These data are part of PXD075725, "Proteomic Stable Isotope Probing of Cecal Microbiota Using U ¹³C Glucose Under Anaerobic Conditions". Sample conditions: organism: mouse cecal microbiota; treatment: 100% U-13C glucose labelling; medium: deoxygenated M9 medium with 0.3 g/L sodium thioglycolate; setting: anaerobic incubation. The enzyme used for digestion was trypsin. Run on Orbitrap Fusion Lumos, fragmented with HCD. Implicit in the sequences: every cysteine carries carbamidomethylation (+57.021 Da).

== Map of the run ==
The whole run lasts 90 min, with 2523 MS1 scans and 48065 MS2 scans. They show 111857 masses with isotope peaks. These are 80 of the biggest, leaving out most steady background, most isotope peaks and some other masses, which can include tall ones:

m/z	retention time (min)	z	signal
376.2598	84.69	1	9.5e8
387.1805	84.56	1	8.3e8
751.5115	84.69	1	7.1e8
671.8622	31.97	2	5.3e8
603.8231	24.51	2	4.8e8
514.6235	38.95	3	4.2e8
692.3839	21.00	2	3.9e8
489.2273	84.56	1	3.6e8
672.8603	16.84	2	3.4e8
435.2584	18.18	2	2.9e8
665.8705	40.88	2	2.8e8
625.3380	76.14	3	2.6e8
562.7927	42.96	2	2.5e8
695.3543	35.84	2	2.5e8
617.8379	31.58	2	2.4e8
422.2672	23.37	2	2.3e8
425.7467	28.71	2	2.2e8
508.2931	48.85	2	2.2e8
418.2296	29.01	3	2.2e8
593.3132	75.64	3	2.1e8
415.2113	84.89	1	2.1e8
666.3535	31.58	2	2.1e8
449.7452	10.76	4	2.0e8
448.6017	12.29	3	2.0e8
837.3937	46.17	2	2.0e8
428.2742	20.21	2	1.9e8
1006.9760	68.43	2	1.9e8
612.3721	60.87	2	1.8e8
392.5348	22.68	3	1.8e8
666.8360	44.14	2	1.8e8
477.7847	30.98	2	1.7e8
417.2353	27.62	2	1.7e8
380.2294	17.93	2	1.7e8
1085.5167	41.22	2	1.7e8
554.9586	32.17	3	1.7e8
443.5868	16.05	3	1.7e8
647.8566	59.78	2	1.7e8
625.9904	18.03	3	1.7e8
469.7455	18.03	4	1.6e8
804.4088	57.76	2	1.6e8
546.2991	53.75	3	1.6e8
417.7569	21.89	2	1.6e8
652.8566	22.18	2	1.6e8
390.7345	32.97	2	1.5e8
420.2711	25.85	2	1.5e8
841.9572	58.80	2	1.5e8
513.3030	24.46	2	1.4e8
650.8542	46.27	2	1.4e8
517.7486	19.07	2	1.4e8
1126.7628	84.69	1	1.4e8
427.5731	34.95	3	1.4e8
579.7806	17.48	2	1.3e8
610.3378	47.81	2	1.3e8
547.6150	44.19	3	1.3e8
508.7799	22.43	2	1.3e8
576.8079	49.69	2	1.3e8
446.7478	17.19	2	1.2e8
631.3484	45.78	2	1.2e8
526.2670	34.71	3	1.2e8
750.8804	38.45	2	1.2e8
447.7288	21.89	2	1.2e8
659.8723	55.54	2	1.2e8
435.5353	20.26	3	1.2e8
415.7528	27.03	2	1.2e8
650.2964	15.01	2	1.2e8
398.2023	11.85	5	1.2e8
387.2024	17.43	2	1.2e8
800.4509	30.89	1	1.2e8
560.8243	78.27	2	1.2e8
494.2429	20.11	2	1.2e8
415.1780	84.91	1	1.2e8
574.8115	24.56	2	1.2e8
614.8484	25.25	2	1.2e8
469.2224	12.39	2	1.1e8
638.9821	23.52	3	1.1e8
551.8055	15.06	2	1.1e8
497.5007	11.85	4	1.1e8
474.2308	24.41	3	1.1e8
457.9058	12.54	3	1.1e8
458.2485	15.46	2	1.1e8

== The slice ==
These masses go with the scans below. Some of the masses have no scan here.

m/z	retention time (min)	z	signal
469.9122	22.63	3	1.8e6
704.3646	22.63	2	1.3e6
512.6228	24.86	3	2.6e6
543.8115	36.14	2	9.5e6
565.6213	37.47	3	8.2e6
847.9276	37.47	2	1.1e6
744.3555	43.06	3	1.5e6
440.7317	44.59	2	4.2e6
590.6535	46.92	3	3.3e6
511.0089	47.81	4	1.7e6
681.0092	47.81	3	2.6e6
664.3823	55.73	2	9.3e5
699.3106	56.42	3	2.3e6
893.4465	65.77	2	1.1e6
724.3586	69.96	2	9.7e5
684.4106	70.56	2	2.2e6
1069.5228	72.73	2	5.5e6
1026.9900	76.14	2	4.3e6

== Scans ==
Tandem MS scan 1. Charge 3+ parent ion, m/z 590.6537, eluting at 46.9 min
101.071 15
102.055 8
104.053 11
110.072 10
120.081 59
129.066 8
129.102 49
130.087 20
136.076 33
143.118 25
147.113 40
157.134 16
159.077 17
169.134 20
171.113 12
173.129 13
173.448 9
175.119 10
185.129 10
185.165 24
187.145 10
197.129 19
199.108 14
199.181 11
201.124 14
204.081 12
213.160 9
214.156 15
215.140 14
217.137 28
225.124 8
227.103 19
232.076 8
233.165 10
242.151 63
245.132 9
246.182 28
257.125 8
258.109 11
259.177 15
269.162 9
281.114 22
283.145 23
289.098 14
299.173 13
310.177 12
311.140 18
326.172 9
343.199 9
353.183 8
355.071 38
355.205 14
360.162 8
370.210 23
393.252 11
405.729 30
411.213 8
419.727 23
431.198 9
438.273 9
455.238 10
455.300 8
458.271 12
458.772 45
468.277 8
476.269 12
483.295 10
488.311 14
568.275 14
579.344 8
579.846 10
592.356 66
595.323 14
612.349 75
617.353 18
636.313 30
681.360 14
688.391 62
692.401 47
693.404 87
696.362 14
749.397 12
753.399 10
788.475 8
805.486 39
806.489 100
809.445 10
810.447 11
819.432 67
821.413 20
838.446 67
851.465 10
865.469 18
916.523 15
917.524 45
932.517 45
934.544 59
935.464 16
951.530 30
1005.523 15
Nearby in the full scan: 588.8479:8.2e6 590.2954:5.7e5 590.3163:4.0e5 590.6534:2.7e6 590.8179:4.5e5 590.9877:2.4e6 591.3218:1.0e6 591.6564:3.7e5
Proposed sequence: VIRENPELMAELEVK
Confidence: near certain, 99%
Fragment ions:
- imm. E, 102.06
- imm. M, 104.05
- y1-H2O, 129.10
- y1-NH3, 130.09
- y1, 147.11
- a2, 185.17
- b2, 213.16
- y2, 246.18
- b6++, 355.21
- b7-NH3++, 411.21
- b7++, 419.73
- b8++, 476.27
- y4, 488.31
- b5-NH3, 595.32
- b5, 612.35
- y5, 617.35
- y6, 688.39
- a7, 810.45
- y7, 819.43
- b7-NH3, 821.41
- b7, 838.45
- y8, 932.52
- b8, 951.53

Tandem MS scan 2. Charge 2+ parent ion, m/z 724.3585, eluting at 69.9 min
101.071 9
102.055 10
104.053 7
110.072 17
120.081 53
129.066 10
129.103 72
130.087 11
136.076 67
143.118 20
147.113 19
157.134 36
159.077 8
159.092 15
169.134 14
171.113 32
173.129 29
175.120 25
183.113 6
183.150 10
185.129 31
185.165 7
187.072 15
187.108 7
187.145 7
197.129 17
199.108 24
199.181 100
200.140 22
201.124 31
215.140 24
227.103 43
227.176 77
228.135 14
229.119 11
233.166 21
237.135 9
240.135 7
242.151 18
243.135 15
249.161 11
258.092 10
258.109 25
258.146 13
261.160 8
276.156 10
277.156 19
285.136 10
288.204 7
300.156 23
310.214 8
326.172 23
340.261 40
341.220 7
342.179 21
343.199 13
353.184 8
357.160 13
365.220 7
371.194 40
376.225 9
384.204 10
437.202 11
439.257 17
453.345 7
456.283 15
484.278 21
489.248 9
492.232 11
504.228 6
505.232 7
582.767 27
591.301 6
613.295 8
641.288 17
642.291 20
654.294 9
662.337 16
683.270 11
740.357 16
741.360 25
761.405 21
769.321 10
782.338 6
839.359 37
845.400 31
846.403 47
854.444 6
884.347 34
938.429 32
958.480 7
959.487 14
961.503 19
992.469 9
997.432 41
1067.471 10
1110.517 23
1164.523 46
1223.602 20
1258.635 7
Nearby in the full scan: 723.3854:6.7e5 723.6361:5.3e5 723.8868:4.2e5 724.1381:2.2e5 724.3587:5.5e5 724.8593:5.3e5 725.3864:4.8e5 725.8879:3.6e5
Proposed sequence: VAIPEVGVMDMMR
Confidence: very likely, 90%
Fragment ions:
- imm. E, 102.06
- imm. M, 104.05
- a2, 143.12
- b2, 171.11
- y1, 175.12
- y3, 437.20
- y10++, 582.77
- y5, 683.27
- y6, 782.34
- y7, 839.36
- y8, 938.43
- y9, 1067.47
- y10, 1164.52

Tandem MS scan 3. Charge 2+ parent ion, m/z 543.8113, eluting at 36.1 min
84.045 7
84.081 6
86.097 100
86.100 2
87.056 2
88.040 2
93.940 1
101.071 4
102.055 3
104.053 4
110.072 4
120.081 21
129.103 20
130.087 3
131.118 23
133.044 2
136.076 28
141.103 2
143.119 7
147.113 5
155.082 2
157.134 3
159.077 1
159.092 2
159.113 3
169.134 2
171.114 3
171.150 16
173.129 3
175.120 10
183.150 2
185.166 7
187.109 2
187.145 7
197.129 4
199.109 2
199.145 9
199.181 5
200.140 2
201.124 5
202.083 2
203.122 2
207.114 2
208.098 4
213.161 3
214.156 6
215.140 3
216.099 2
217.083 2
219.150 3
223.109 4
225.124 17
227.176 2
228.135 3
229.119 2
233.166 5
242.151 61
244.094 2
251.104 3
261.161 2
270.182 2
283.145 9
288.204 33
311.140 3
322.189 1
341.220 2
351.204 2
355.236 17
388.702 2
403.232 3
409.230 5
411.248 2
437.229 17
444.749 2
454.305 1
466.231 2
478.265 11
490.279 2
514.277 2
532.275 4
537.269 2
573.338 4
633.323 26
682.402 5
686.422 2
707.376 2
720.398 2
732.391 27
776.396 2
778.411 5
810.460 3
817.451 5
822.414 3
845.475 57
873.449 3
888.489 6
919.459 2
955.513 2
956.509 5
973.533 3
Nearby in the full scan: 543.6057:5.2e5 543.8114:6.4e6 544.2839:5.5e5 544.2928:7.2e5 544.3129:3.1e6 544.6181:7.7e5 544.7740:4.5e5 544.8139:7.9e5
Proposed sequence: IQLVTEDIR
Confidence: near certain, 99%
Fragment ions:
- imm. E-H2O, 84.05
- imm. L/I, 86.10
- imm. D, 88.04
- imm. Q, 101.07
- imm. E, 102.06
- VT-CO internal, 173.13
- y1, 175.12
- LV-CO internal, 185.17
- VT internal, 201.12
- LV internal, 213.16
- a2, 214.16
- b2-NH3, 225.12
- DI internal, 229.12
- b2, 242.15
- y2, 288.20
- QLV internal, 341.22
- b3, 355.24
- y3, 403.23
- b4, 454.31
- y8-H2O++, 478.27
- y4, 532.28
- y5, 633.32
- y6, 732.39
- y7, 845.48
- y8-NH3, 956.51
- y8, 973.53

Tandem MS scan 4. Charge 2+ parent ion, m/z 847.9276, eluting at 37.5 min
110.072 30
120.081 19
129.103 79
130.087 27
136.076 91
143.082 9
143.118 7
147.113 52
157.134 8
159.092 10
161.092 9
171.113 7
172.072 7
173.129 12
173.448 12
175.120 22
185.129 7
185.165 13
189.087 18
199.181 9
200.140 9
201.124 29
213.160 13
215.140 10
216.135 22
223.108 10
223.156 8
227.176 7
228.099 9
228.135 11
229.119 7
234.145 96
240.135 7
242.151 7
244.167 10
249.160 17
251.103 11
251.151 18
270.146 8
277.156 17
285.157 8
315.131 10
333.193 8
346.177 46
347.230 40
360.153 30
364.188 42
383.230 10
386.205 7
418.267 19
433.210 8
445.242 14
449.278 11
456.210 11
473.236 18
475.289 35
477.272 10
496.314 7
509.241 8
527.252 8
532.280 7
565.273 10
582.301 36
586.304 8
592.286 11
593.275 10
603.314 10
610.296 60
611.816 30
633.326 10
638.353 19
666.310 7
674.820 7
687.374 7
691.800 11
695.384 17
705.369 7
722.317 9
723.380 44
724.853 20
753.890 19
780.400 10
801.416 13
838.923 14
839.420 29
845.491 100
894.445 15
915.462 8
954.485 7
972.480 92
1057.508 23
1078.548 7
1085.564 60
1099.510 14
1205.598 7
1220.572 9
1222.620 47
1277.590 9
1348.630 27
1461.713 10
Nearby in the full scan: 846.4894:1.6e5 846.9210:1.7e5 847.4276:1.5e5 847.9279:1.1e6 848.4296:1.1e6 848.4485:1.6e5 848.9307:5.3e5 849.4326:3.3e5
Proposed sequence: STGNLHLGNYYGALSK
Confidence: near certain, 99%
Fragment ions:
- imm. H, 110.07
- y1-H2O, 129.10
- y1-NH3, 130.09
- imm. Y, 136.08
- LG-CO internal, 143.12
- y1, 147.11
- AL-CO internal, 157.13
- a2, 161.09
- LG internal, 171.11
- GN internal, 172.07
- LS-CO internal, 173.13
- AL internal, 185.13
- b2, 189.09
- NL-CO internal, 200.14
- LS internal, 201.12
- y2-H2O, 216.14
- LH-CO internal, 223.16
- b3-H2O, 228.10
- NL internal, 228.14
- y2, 234.15
- GAL internal, 242.15
- LH internal, 251.15
- GNL internal, 285.16
- y3, 347.23
- b4, 360.15
- TGNL internal, 386.21
- y4, 418.27
- a5, 445.24
- b5-NH3, 456.21
- b5, 473.24
- y5, 475.29
- a6, 582.30
- b6-H2O, 592.29
- b6-NH3, 593.28
- b6, 610.30
- y11++, 611.82
- y6, 638.35
- b13-NH3++, 666.31
- b13++, 674.82
- a7, 695.38
- b7-H2O, 705.37
- b7, 723.38
- y14++, 753.89
- b8, 780.40
- y7, 801.42
- precursor-H2O++, 838.92
- precursor-NH3++, 839.42
- b9, 894.45
- y8, 915.46
- y9, 972.48
- b10, 1057.51
- y10, 1085.56
- y11-NH3, 1205.60
- b11, 1220.57
- y11, 1222.62
- b12, 1277.59
- b13, 1348.63
- b14, 1461.71

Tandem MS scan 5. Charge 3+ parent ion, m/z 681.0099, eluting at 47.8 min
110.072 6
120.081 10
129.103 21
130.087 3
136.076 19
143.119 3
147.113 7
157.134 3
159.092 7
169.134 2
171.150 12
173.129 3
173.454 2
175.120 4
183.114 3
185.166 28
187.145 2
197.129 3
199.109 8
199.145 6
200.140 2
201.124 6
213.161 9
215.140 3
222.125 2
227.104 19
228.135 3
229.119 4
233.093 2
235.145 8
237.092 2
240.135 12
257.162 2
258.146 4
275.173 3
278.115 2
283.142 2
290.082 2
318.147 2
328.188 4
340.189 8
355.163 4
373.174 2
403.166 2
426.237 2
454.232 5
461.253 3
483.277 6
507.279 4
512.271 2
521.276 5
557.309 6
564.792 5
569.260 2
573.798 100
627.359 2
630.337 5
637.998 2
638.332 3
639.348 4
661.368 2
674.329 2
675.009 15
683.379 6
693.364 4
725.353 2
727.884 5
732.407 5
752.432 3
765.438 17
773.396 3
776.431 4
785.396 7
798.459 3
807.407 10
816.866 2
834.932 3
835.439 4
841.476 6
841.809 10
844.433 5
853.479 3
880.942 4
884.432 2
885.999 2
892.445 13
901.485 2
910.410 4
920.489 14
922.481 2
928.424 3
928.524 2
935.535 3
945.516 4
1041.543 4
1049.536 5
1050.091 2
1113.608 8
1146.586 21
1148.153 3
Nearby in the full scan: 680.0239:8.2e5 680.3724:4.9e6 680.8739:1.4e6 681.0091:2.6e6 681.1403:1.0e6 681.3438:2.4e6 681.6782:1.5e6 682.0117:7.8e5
Proposed sequence: EKDVDGFHPANVASLWQK
Confidence: near certain, 99%
Fragment ions:
- imm. H, 110.07
- imm. F, 120.08
- y1-H2O, 129.10
- y1-NH3, 130.09
- y1, 147.11
- imm. W, 159.09
- b2-H2O, 240.14
- y2-H2O, 257.16
- b2, 258.15
- y2, 275.17
- PAN internal, 283.14
- b3-H2O, 355.16
- b3, 373.17
- b4-H2O, 454.23
- y3, 461.25
- y10++, 557.31
- b5-H2O, 569.26
- y17+++, 638.00
- y17+++ isotope, 638.33
- y5, 661.37
- precursor-H2O+++, 675.01
- y13++, 727.88
- y6, 732.41
- y14++, 785.40
- y15++, 834.93
- y15++ isotope, 835.44
- y16++, 892.45
- b8-H2O, 910.41
- b8, 928.42
- y8, 945.52
- y10, 1113.61

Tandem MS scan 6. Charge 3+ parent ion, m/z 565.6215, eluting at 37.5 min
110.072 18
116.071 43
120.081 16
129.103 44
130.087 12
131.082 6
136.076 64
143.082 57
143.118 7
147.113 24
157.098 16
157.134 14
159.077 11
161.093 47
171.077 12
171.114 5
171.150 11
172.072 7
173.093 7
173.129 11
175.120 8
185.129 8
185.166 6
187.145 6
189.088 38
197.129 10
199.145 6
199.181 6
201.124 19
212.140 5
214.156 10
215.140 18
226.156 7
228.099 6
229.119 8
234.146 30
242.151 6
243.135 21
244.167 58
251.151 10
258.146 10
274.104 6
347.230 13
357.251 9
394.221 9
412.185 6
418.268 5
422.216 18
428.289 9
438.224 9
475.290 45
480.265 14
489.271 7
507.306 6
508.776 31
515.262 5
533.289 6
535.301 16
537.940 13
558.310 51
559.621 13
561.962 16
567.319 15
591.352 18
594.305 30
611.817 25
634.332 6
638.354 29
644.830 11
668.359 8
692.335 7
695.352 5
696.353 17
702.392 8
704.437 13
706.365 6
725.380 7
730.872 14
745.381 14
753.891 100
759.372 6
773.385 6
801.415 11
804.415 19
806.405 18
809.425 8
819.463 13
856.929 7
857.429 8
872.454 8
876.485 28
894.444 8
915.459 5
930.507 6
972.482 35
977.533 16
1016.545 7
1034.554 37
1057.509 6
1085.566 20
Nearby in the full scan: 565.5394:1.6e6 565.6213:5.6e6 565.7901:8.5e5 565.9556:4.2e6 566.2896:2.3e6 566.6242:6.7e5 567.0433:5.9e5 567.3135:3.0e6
The same neutral mass as scan 4, in a different charge state and at about the same time. The peaks in common include that scan's y5, y6, y7, y8, y9, y10, y11++ and y14++.
Proposed sequence: STGNLHLGNYYGALSK
Confidence: near certain, 99%
Fragment ions:
- imm. H, 110.07
- y1-H2O, 129.10
- y1-NH3, 130.09
- imm. Y, 136.08
- y1, 147.11
- a2, 161.09
- b2-H2O, 171.08
- b2, 189.09
- y4-NH3++, 201.12
- b3-H2O, 228.10
- y2, 234.15
- GAL internal, 242.15
- y3, 347.23
- y4, 418.27
- GNLH internal, 422.22
- y5, 475.29
- precursor-H2O+++, 559.62
- y11++, 611.82
- y6, 638.35
- y12++, 668.36
- y13++, 725.38
- y14-NH3++, 745.38
- y14++, 753.89
- y7, 801.42
- y15++, 804.42
- b9, 894.44
- y8, 915.46
- y9, 972.48
- b10, 1057.51
- y10, 1085.57

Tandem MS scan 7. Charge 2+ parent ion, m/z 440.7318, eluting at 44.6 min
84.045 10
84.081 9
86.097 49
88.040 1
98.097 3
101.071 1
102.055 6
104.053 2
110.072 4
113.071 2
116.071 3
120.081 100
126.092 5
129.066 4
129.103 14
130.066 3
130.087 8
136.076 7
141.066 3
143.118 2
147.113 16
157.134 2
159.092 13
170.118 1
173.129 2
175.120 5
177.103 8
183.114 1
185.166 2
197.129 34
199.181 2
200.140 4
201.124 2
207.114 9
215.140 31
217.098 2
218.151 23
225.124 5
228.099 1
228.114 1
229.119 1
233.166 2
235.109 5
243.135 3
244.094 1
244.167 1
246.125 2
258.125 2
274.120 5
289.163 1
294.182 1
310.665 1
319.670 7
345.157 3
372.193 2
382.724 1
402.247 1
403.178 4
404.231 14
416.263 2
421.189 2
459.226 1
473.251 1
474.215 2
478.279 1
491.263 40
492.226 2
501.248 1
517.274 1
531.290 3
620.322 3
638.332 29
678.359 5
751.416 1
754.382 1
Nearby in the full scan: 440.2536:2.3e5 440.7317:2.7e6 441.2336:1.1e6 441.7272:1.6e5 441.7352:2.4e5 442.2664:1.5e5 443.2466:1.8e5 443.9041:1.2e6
Proposed sequence: ELFSWAK
Confidence: very likely, 95%
Fragment ions:
- imm. E-H2O, 84.05
- imm. K-NH3, 84.08
- imm. L/I, 86.10
- a1, 102.06
- imm. F, 120.08
- y1-H2O, 129.10
- y1-NH3, 130.09
- y1, 147.11
- imm. W, 159.09
- y2-H2O, 200.14
- y2-NH3, 201.12
- FS-CO internal, 207.11
- a2, 215.14
- FS-H2O internal, 217.10
- y2, 218.15
- b2-H2O, 225.12
- FS internal, 235.11
- b2, 243.14
- SW-CO internal, 246.13
- WA internal, 258.13
- SW internal, 274.12
- y5-H2O++, 310.67
- y5++, 319.67
- SWA internal, 345.16
- b3-H2O, 372.19
- FSW-H2O internal, 403.18
- y3, 404.23
- FSW internal, 421.19
- b4-H2O, 459.23
- y4-H2O, 473.25
- y4, 491.26
- FSWA internal, 492.23
- y5-H2O, 620.32
- y5, 638.33
- y6, 751.42

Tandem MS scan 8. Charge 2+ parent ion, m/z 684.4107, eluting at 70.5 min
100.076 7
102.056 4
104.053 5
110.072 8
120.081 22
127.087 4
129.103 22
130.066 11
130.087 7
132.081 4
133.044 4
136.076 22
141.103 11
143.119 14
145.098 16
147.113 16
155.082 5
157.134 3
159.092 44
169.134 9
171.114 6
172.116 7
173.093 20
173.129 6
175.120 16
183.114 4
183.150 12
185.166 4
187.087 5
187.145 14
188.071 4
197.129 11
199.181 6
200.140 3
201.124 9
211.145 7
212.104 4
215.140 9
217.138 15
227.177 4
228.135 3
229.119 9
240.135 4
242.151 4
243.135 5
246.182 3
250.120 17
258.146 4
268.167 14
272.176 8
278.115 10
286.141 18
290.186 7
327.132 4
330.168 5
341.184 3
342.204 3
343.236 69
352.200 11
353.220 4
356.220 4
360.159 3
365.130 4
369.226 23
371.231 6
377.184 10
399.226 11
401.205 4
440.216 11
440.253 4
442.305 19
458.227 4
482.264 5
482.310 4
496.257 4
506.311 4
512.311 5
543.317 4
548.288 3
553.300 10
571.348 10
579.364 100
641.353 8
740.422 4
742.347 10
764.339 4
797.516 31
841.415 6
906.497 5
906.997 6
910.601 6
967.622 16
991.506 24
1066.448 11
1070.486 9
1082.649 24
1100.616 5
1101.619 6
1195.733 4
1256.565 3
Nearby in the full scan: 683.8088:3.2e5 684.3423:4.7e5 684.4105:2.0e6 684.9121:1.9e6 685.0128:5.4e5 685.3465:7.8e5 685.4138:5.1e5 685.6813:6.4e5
Proposed sequence: ATIDGLILEVPVK
Confidence: near certain, 99%
Fragment ions:
- imm. E, 102.06
- y1-H2O, 129.10
- y1-NH3, 130.09
- a2, 145.10
- y1, 147.11
- b2-H2O, 155.08
- b2, 173.09
- y2, 246.18
- b3-H2O, 268.17
- IDG internal, 286.14
- TID internal, 330.17
- LEV internal, 342.20
- y3, 343.24
- ILE internal, 356.22
- IDGL internal, 399.23
- b4, 401.21
- b5-H2O, 440.22
- y4, 442.31
- b5, 458.23
- b6-H2O, 553.30
- y5, 571.35
- y7, 797.52
- y8, 910.60
- y9, 967.62
- y10, 1082.65
- y11, 1195.73

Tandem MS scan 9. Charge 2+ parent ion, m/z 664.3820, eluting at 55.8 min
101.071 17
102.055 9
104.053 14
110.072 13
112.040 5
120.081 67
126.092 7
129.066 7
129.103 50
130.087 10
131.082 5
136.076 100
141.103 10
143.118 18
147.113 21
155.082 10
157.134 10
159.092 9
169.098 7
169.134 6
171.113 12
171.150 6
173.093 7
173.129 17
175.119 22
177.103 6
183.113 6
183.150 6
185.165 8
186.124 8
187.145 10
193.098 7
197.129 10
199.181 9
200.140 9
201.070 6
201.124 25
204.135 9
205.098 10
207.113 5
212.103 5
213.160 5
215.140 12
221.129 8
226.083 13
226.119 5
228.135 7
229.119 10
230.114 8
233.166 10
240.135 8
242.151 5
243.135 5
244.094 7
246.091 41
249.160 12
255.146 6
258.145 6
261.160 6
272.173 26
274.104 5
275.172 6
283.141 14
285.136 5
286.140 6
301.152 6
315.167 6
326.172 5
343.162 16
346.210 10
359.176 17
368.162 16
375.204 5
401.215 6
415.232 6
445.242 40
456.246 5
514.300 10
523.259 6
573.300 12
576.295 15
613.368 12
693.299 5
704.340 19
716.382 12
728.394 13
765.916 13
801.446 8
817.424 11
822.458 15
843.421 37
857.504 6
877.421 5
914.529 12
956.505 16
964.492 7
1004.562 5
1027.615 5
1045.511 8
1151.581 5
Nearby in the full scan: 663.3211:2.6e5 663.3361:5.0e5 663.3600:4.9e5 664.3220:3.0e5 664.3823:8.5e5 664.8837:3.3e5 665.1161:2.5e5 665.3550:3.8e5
Proposed sequence: ATQILDNLIAAGK
Confidence: very likely, 90%
Fragment ions:
- imm. Q, 101.07
- y1-H2O, 129.10
- y1-NH3, 130.09
- y1, 147.11
- b2-H2O, 155.08
- b2, 173.09
- y2-H2O, 186.12
- y2, 204.14
- y3-NH3, 258.15
- y3, 275.17
- b3-H2O, 283.14
- b3, 301.15
- y4, 346.21
- y8, 801.45
- y9, 914.53
- y10, 1027.62

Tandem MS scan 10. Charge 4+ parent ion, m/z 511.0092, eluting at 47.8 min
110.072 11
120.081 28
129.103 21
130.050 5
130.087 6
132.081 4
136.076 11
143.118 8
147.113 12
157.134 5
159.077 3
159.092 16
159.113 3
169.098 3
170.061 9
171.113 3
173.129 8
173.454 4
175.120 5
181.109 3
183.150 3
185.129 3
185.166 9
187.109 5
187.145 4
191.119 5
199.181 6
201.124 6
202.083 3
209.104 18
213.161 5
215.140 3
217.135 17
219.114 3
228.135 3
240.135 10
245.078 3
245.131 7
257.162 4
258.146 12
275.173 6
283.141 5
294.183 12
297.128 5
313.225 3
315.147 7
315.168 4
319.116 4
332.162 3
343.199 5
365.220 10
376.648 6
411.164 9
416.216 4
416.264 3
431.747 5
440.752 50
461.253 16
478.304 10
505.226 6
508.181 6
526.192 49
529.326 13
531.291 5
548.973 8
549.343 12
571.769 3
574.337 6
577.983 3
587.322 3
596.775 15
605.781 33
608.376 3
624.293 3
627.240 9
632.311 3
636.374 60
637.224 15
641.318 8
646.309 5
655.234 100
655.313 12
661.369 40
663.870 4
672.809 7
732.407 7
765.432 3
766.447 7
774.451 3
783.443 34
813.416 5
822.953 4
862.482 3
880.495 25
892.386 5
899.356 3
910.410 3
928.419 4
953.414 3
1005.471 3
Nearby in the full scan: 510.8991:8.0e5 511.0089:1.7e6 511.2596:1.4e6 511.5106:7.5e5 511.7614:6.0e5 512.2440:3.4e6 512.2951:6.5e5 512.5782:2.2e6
The same neutral mass as scan 5, at another charge and at about the same time. The peaks in common include that scan's b2, b8, y1, y2, y3, y5 and y6.
Proposed sequence: EKDVDGFHPANVASLWQK
Confidence: near certain, 99%
Fragment ions:
- imm. H, 110.07
- imm. F, 120.08
- y1-H2O, 129.10
- y1-NH3, 130.09
- y1, 147.11
- imm. W, 159.09
- b2-H2O, 240.14
- y2-H2O, 257.16
- b2, 258.15
- y2, 275.17
- PAN internal, 283.14
- KDV internal, 343.20
- y3, 461.25
- y4, 574.34
- b11-H2O++, 596.78
- b11++, 605.78
- b17+++, 632.31
- b12-H2O++, 646.31
- b12++, 655.31
- y5, 661.37
- y6, 732.41
- b8-H2O, 910.41
- b8, 928.42

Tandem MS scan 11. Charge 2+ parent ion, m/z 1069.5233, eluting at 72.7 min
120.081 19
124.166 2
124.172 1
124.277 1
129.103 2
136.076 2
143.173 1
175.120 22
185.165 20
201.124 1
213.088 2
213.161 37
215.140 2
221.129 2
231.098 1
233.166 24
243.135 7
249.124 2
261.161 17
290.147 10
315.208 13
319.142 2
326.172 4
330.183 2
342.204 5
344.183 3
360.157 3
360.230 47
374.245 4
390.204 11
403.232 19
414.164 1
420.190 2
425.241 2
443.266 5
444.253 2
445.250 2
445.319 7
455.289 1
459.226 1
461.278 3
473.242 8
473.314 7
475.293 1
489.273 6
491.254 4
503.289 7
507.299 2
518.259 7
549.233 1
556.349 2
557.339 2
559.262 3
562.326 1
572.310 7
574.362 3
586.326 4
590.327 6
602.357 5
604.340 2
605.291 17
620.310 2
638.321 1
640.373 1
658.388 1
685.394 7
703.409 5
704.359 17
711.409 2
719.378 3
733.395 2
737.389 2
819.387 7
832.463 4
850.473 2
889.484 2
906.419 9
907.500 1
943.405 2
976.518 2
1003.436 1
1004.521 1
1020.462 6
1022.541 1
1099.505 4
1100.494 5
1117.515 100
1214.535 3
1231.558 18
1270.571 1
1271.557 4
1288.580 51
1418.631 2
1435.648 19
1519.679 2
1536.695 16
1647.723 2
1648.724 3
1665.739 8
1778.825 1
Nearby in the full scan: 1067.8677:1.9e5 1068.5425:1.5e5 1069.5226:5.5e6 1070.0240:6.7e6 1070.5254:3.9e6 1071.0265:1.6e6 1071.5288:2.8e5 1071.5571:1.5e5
Proposed sequence: VLFIETFGNPNSDVSDIDR
Confidence: near certain, 99%
Fragment ions:
- imm. F, 120.08
- y1, 175.12
- a2, 185.17
- ET-H2O internal, 213.09
- b2, 213.16
- IE-CO internal, 215.14
- TF-CO internal, 221.13
- ET internal, 231.10
- LF-CO internal, 233.17
- IE internal, 243.14
- TF internal, 249.12
- LF internal, 261.16
- y2, 290.15
- FGN internal, 319.14
- IET-H2O internal, 326.17
- IET internal, 344.18
- b3, 360.23
- LFI internal, 374.25
- FIE internal, 390.20
- y3, 403.23
- PNSD internal, 414.16
- TFGN internal, 420.19
- a4, 445.32
- b4, 473.31
- FIET internal, 491.25
- LFIE internal, 503.29
- y4, 518.26
- y10++, 559.26
- a5, 574.36
- b5, 602.36
- y5, 605.29
- b6-H2O, 685.39
- b6, 703.41
- y6, 704.36
- y7, 819.39
- b7-H2O, 832.46
- b7, 850.47
- b8-H2O, 889.48
- y8, 906.42
- b8, 907.50
- y9-NH3, 1003.44
- b9-NH3, 1004.52
- y9, 1020.46
- y10-H2O, 1099.51
- y10-NH3, 1100.49
- y10, 1117.52
- y11-NH3, 1214.54
- y11, 1231.56
- y12-H2O, 1270.57
- y12-NH3, 1271.56
- y12, 1288.58
- y13-NH3, 1418.63
- y13, 1435.65
- y14-NH3, 1519.68
- y14, 1536.70
- y15-H2O, 1647.72
- y15-NH3, 1648.72
- y15, 1665.74
- y16, 1778.83

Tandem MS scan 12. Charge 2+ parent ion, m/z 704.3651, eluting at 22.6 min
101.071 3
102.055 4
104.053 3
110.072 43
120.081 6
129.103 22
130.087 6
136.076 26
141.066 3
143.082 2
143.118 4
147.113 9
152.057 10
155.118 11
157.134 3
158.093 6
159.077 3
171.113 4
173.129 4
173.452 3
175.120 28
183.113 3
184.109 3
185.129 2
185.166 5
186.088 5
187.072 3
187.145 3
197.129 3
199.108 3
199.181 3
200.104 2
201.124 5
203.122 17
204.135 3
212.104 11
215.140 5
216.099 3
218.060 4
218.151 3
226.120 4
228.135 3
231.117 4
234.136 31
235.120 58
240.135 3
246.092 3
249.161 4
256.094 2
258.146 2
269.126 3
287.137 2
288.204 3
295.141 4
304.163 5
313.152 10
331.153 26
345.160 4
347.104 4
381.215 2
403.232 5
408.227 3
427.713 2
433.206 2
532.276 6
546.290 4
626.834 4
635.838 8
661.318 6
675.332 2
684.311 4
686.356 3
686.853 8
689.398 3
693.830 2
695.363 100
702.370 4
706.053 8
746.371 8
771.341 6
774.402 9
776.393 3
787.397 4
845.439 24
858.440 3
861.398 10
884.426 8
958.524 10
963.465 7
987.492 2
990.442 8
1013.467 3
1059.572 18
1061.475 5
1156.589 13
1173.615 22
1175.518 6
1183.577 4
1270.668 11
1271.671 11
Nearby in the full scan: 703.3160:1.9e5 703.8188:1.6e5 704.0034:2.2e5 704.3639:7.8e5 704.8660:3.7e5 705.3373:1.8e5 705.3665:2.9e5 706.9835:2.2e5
Proposed sequence: HPNTIALEEVER
Confidence: near certain, 99%
Fragment ions:
- imm. E, 102.06
- imm. H, 110.07
- IA-CO internal, 157.13
- y1-NH3, 158.09
- y1, 175.12
- PN-CO internal, 184.11
- IA internal, 185.13
- TI-CO internal, 187.15
- TI-H2O internal, 197.13
- PN internal, 212.10
- TI internal, 215.14
- NT internal, 216.10
- b2, 235.12
- y2-NH3, 287.14
- PNT-H2O internal, 295.14
- y2, 304.16
- PNT internal, 313.15
- b3-H2O, 331.15
- y3, 403.23
- y4, 532.28
- y11-H2O++, 626.83
- y11++, 635.84
- y5, 661.32
- precursor-H2O++, 695.36
- y6, 774.40
- y7, 845.44
- y8, 958.52
- b9-H2O, 987.49
- y9, 1059.57
- y10-NH3, 1156.59
- y10, 1173.62
- y11, 1270.67
- y11 isotope, 1271.67

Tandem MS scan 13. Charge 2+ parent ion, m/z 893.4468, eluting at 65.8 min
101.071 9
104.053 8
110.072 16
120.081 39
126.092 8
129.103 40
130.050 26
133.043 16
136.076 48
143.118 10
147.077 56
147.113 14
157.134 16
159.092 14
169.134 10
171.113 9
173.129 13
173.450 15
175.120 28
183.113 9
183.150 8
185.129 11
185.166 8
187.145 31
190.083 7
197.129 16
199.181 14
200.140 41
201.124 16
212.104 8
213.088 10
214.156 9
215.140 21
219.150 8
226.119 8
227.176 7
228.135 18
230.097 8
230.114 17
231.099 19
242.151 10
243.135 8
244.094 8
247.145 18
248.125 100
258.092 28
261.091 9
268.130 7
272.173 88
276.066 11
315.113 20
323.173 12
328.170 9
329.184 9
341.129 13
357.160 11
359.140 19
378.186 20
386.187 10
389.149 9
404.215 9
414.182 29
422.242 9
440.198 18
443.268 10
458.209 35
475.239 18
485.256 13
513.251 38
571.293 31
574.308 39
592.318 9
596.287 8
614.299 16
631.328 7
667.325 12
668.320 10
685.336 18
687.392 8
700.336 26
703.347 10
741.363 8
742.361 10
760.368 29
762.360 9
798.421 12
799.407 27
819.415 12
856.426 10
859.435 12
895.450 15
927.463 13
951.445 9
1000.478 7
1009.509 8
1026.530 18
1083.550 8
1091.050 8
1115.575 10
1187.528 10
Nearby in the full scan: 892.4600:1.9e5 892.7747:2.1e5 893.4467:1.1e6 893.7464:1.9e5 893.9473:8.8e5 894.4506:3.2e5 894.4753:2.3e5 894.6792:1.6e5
Proposed sequence: NIPCTVIEVGPCVVTQ
Confidence: likely, 75%
Could also be: NLPCTVIEVGPCVVTQ (long shot, 20%)
These differ only by I and L, which have the same mass.
Fragment ions under the best match:
- imm. Q, 101.07
- y1-NH3, 130.05
- imm. C(cam), 133.04
- y1, 147.08
- a2, 200.14
- b2, 228.14
- y2-H2O, 230.11
- y2-NH3, 231.10
- y2, 248.13
- GPC internal, 315.11
- y3-H2O, 329.18
- PCT-H2O internal, 341.13
- PCV internal, 357.16
- PCT internal, 359.14
- VGPC internal, 414.18
- PCTV internal, 458.21
- PCTVI internal, 571.29
- b6-H2O, 667.33
- b6, 685.34
- PCTVIE internal, 700.34
- y6, 703.35
- y7-H2O, 742.36
- y7, 760.37
- b7, 798.42
- y8, 859.44
- b8, 927.46
- b9-NH3, 1009.51
- b9, 1026.53
- b10, 1083.55

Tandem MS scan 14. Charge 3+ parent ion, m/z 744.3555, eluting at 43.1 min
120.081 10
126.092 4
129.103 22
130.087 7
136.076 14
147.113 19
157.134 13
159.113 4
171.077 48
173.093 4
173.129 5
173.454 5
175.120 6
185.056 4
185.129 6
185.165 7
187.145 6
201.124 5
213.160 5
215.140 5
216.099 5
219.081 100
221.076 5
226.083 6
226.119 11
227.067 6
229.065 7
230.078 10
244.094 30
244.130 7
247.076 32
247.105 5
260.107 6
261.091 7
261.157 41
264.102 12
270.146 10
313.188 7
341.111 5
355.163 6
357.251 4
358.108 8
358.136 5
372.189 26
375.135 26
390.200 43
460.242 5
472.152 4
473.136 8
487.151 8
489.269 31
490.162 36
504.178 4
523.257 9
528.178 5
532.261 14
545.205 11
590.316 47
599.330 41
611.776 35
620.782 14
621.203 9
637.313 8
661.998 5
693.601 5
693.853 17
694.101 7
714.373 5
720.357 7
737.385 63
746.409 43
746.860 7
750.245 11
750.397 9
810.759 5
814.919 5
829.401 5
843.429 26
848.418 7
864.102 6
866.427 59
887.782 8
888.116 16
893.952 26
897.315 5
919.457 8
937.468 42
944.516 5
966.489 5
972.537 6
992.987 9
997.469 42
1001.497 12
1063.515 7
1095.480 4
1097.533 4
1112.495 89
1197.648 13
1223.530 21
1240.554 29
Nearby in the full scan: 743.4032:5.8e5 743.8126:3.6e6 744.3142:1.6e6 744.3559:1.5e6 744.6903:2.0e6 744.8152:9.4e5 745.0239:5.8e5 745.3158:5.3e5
Proposed sequence: DNQSTGELILDNNDLERER
Confidence: very likely, 90%
Fragment ions:
- y1, 175.12
- b2, 230.08
- b3-NH3, 341.11
- b3, 358.14
- y8++, 523.26
- y10++, 637.31
- y11++, 693.85
- y12++, 750.40
- y13++, 814.92
- y14++, 843.43
- y15++, 893.95
- y16++, 937.47
- y17-NH3++, 992.99
- y17++, 1001.50
Probable second peptide in the scan: DMQDMEFTVENK [z=2] - y1 147.11, b2 247.08, y2 261.16, b3 375.14, y3 390.20, y4 489.27, b4 490.16, y5 590.32, b5 621.20, y6 737.39, b6 750.25, y7 866.43, b7 897.32, y8 997.47, y9 1112.50, y10 1240.55

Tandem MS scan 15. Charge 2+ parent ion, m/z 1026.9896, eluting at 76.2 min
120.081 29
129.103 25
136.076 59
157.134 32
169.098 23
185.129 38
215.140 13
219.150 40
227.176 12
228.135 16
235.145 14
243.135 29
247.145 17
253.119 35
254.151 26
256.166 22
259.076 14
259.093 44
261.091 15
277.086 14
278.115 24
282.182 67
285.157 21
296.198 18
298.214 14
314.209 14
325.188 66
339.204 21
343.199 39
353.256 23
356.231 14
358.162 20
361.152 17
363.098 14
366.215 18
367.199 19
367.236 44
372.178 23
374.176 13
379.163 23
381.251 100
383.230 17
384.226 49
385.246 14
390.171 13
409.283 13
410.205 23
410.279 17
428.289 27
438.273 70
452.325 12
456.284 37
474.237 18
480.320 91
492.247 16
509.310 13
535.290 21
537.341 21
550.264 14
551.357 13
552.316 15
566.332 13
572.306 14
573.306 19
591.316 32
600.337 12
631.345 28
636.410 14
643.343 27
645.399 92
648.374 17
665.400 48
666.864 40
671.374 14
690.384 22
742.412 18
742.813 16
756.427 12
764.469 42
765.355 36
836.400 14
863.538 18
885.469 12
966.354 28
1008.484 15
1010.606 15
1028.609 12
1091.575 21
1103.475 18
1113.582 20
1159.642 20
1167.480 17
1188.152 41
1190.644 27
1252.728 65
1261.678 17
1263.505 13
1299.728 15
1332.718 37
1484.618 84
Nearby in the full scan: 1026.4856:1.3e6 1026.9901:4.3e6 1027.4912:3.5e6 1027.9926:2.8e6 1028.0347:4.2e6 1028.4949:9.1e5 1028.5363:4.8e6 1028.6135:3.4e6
Proposed sequence: LAASILPGYTGEDMDWWK
Confidence: very likely, 90%
Fragment ions:
- y1-H2O, 129.10
- imm. Y, 136.08
- a2, 157.13
- b2, 185.13
- b3, 256.17
- b4-H2O, 325.19
- b4, 343.20
- a5, 428.29
- b5-H2O, 438.27
- b5, 456.28
- b6-H2O, 551.36
- y12++, 742.81
- y9, 1167.48
- y12, 1484.62

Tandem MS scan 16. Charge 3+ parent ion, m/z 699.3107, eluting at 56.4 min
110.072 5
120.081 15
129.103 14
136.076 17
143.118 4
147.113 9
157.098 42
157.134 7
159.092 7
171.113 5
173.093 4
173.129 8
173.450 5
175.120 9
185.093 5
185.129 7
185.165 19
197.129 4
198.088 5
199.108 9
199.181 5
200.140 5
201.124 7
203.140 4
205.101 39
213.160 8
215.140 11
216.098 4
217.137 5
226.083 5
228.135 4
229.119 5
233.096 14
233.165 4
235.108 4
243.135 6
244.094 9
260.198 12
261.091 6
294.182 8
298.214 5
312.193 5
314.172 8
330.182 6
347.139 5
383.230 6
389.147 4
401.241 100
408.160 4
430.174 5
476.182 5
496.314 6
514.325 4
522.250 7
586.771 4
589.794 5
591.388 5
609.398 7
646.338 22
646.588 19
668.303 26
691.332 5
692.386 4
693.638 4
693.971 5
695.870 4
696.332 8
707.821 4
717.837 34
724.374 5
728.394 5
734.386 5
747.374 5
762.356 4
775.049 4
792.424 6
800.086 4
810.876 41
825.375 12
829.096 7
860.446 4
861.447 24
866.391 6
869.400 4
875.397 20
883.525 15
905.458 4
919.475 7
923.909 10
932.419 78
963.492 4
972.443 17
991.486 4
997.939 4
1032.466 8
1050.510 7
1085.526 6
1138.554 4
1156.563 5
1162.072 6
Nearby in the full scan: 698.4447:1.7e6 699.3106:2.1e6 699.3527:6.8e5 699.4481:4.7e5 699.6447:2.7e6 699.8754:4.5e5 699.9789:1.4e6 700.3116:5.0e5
Proposed sequence: TMNEWVYEGFDETYRR
Confidence: near certain, 99%
Fragment ions:
- imm. F, 120.08
- imm. Y, 136.08
- imm. W, 159.09
- y1, 175.12
- a2, 205.10
- b2, 233.10
- b3, 347.14
- NEW internal, 430.17
- b4, 476.18
- y8++, 522.25
- y9++, 586.77
- y10++, 668.30
- precursor-NH3+++, 693.64
- precursor-NH3+++ isotope, 693.97
- y11++, 717.84
- y5, 724.37
- y12++, 810.88
- y13-H2O++, 866.39
- y13++, 875.40
- y14-NH3++, 923.91
- y14++, 932.42
- y15++, 997.94

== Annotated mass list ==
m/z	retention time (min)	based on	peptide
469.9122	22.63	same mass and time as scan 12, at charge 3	HPNTIALEEVER
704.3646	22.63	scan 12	HPNTIALEEVER
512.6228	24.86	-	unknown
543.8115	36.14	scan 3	IQLVTEDIR
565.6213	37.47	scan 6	STGNLHLGNYYGALSK
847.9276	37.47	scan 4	STGNLHLGNYYGALSK
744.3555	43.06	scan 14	DNQSTGELILDNNDLERER
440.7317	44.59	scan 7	ELFSWAK
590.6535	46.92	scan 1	VIRENPELMAELEVK
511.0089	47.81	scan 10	EKDVDGFHPANVASLWQK
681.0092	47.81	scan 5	EKDVDGFHPANVASLWQK
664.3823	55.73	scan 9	ATQILDNLIAAGK
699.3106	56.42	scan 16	TMNEWVYEGFDETYRR
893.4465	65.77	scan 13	NIPCTVIEVGPCVVTQ (I or L uncertain)
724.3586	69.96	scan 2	VAIPEVGVMDMMR
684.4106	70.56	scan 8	ATIDGLILEVPVK
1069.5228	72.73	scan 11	VLFIETFGNPNSDVSDIDR
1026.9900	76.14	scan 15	LAASILPGYTGEDMDWWK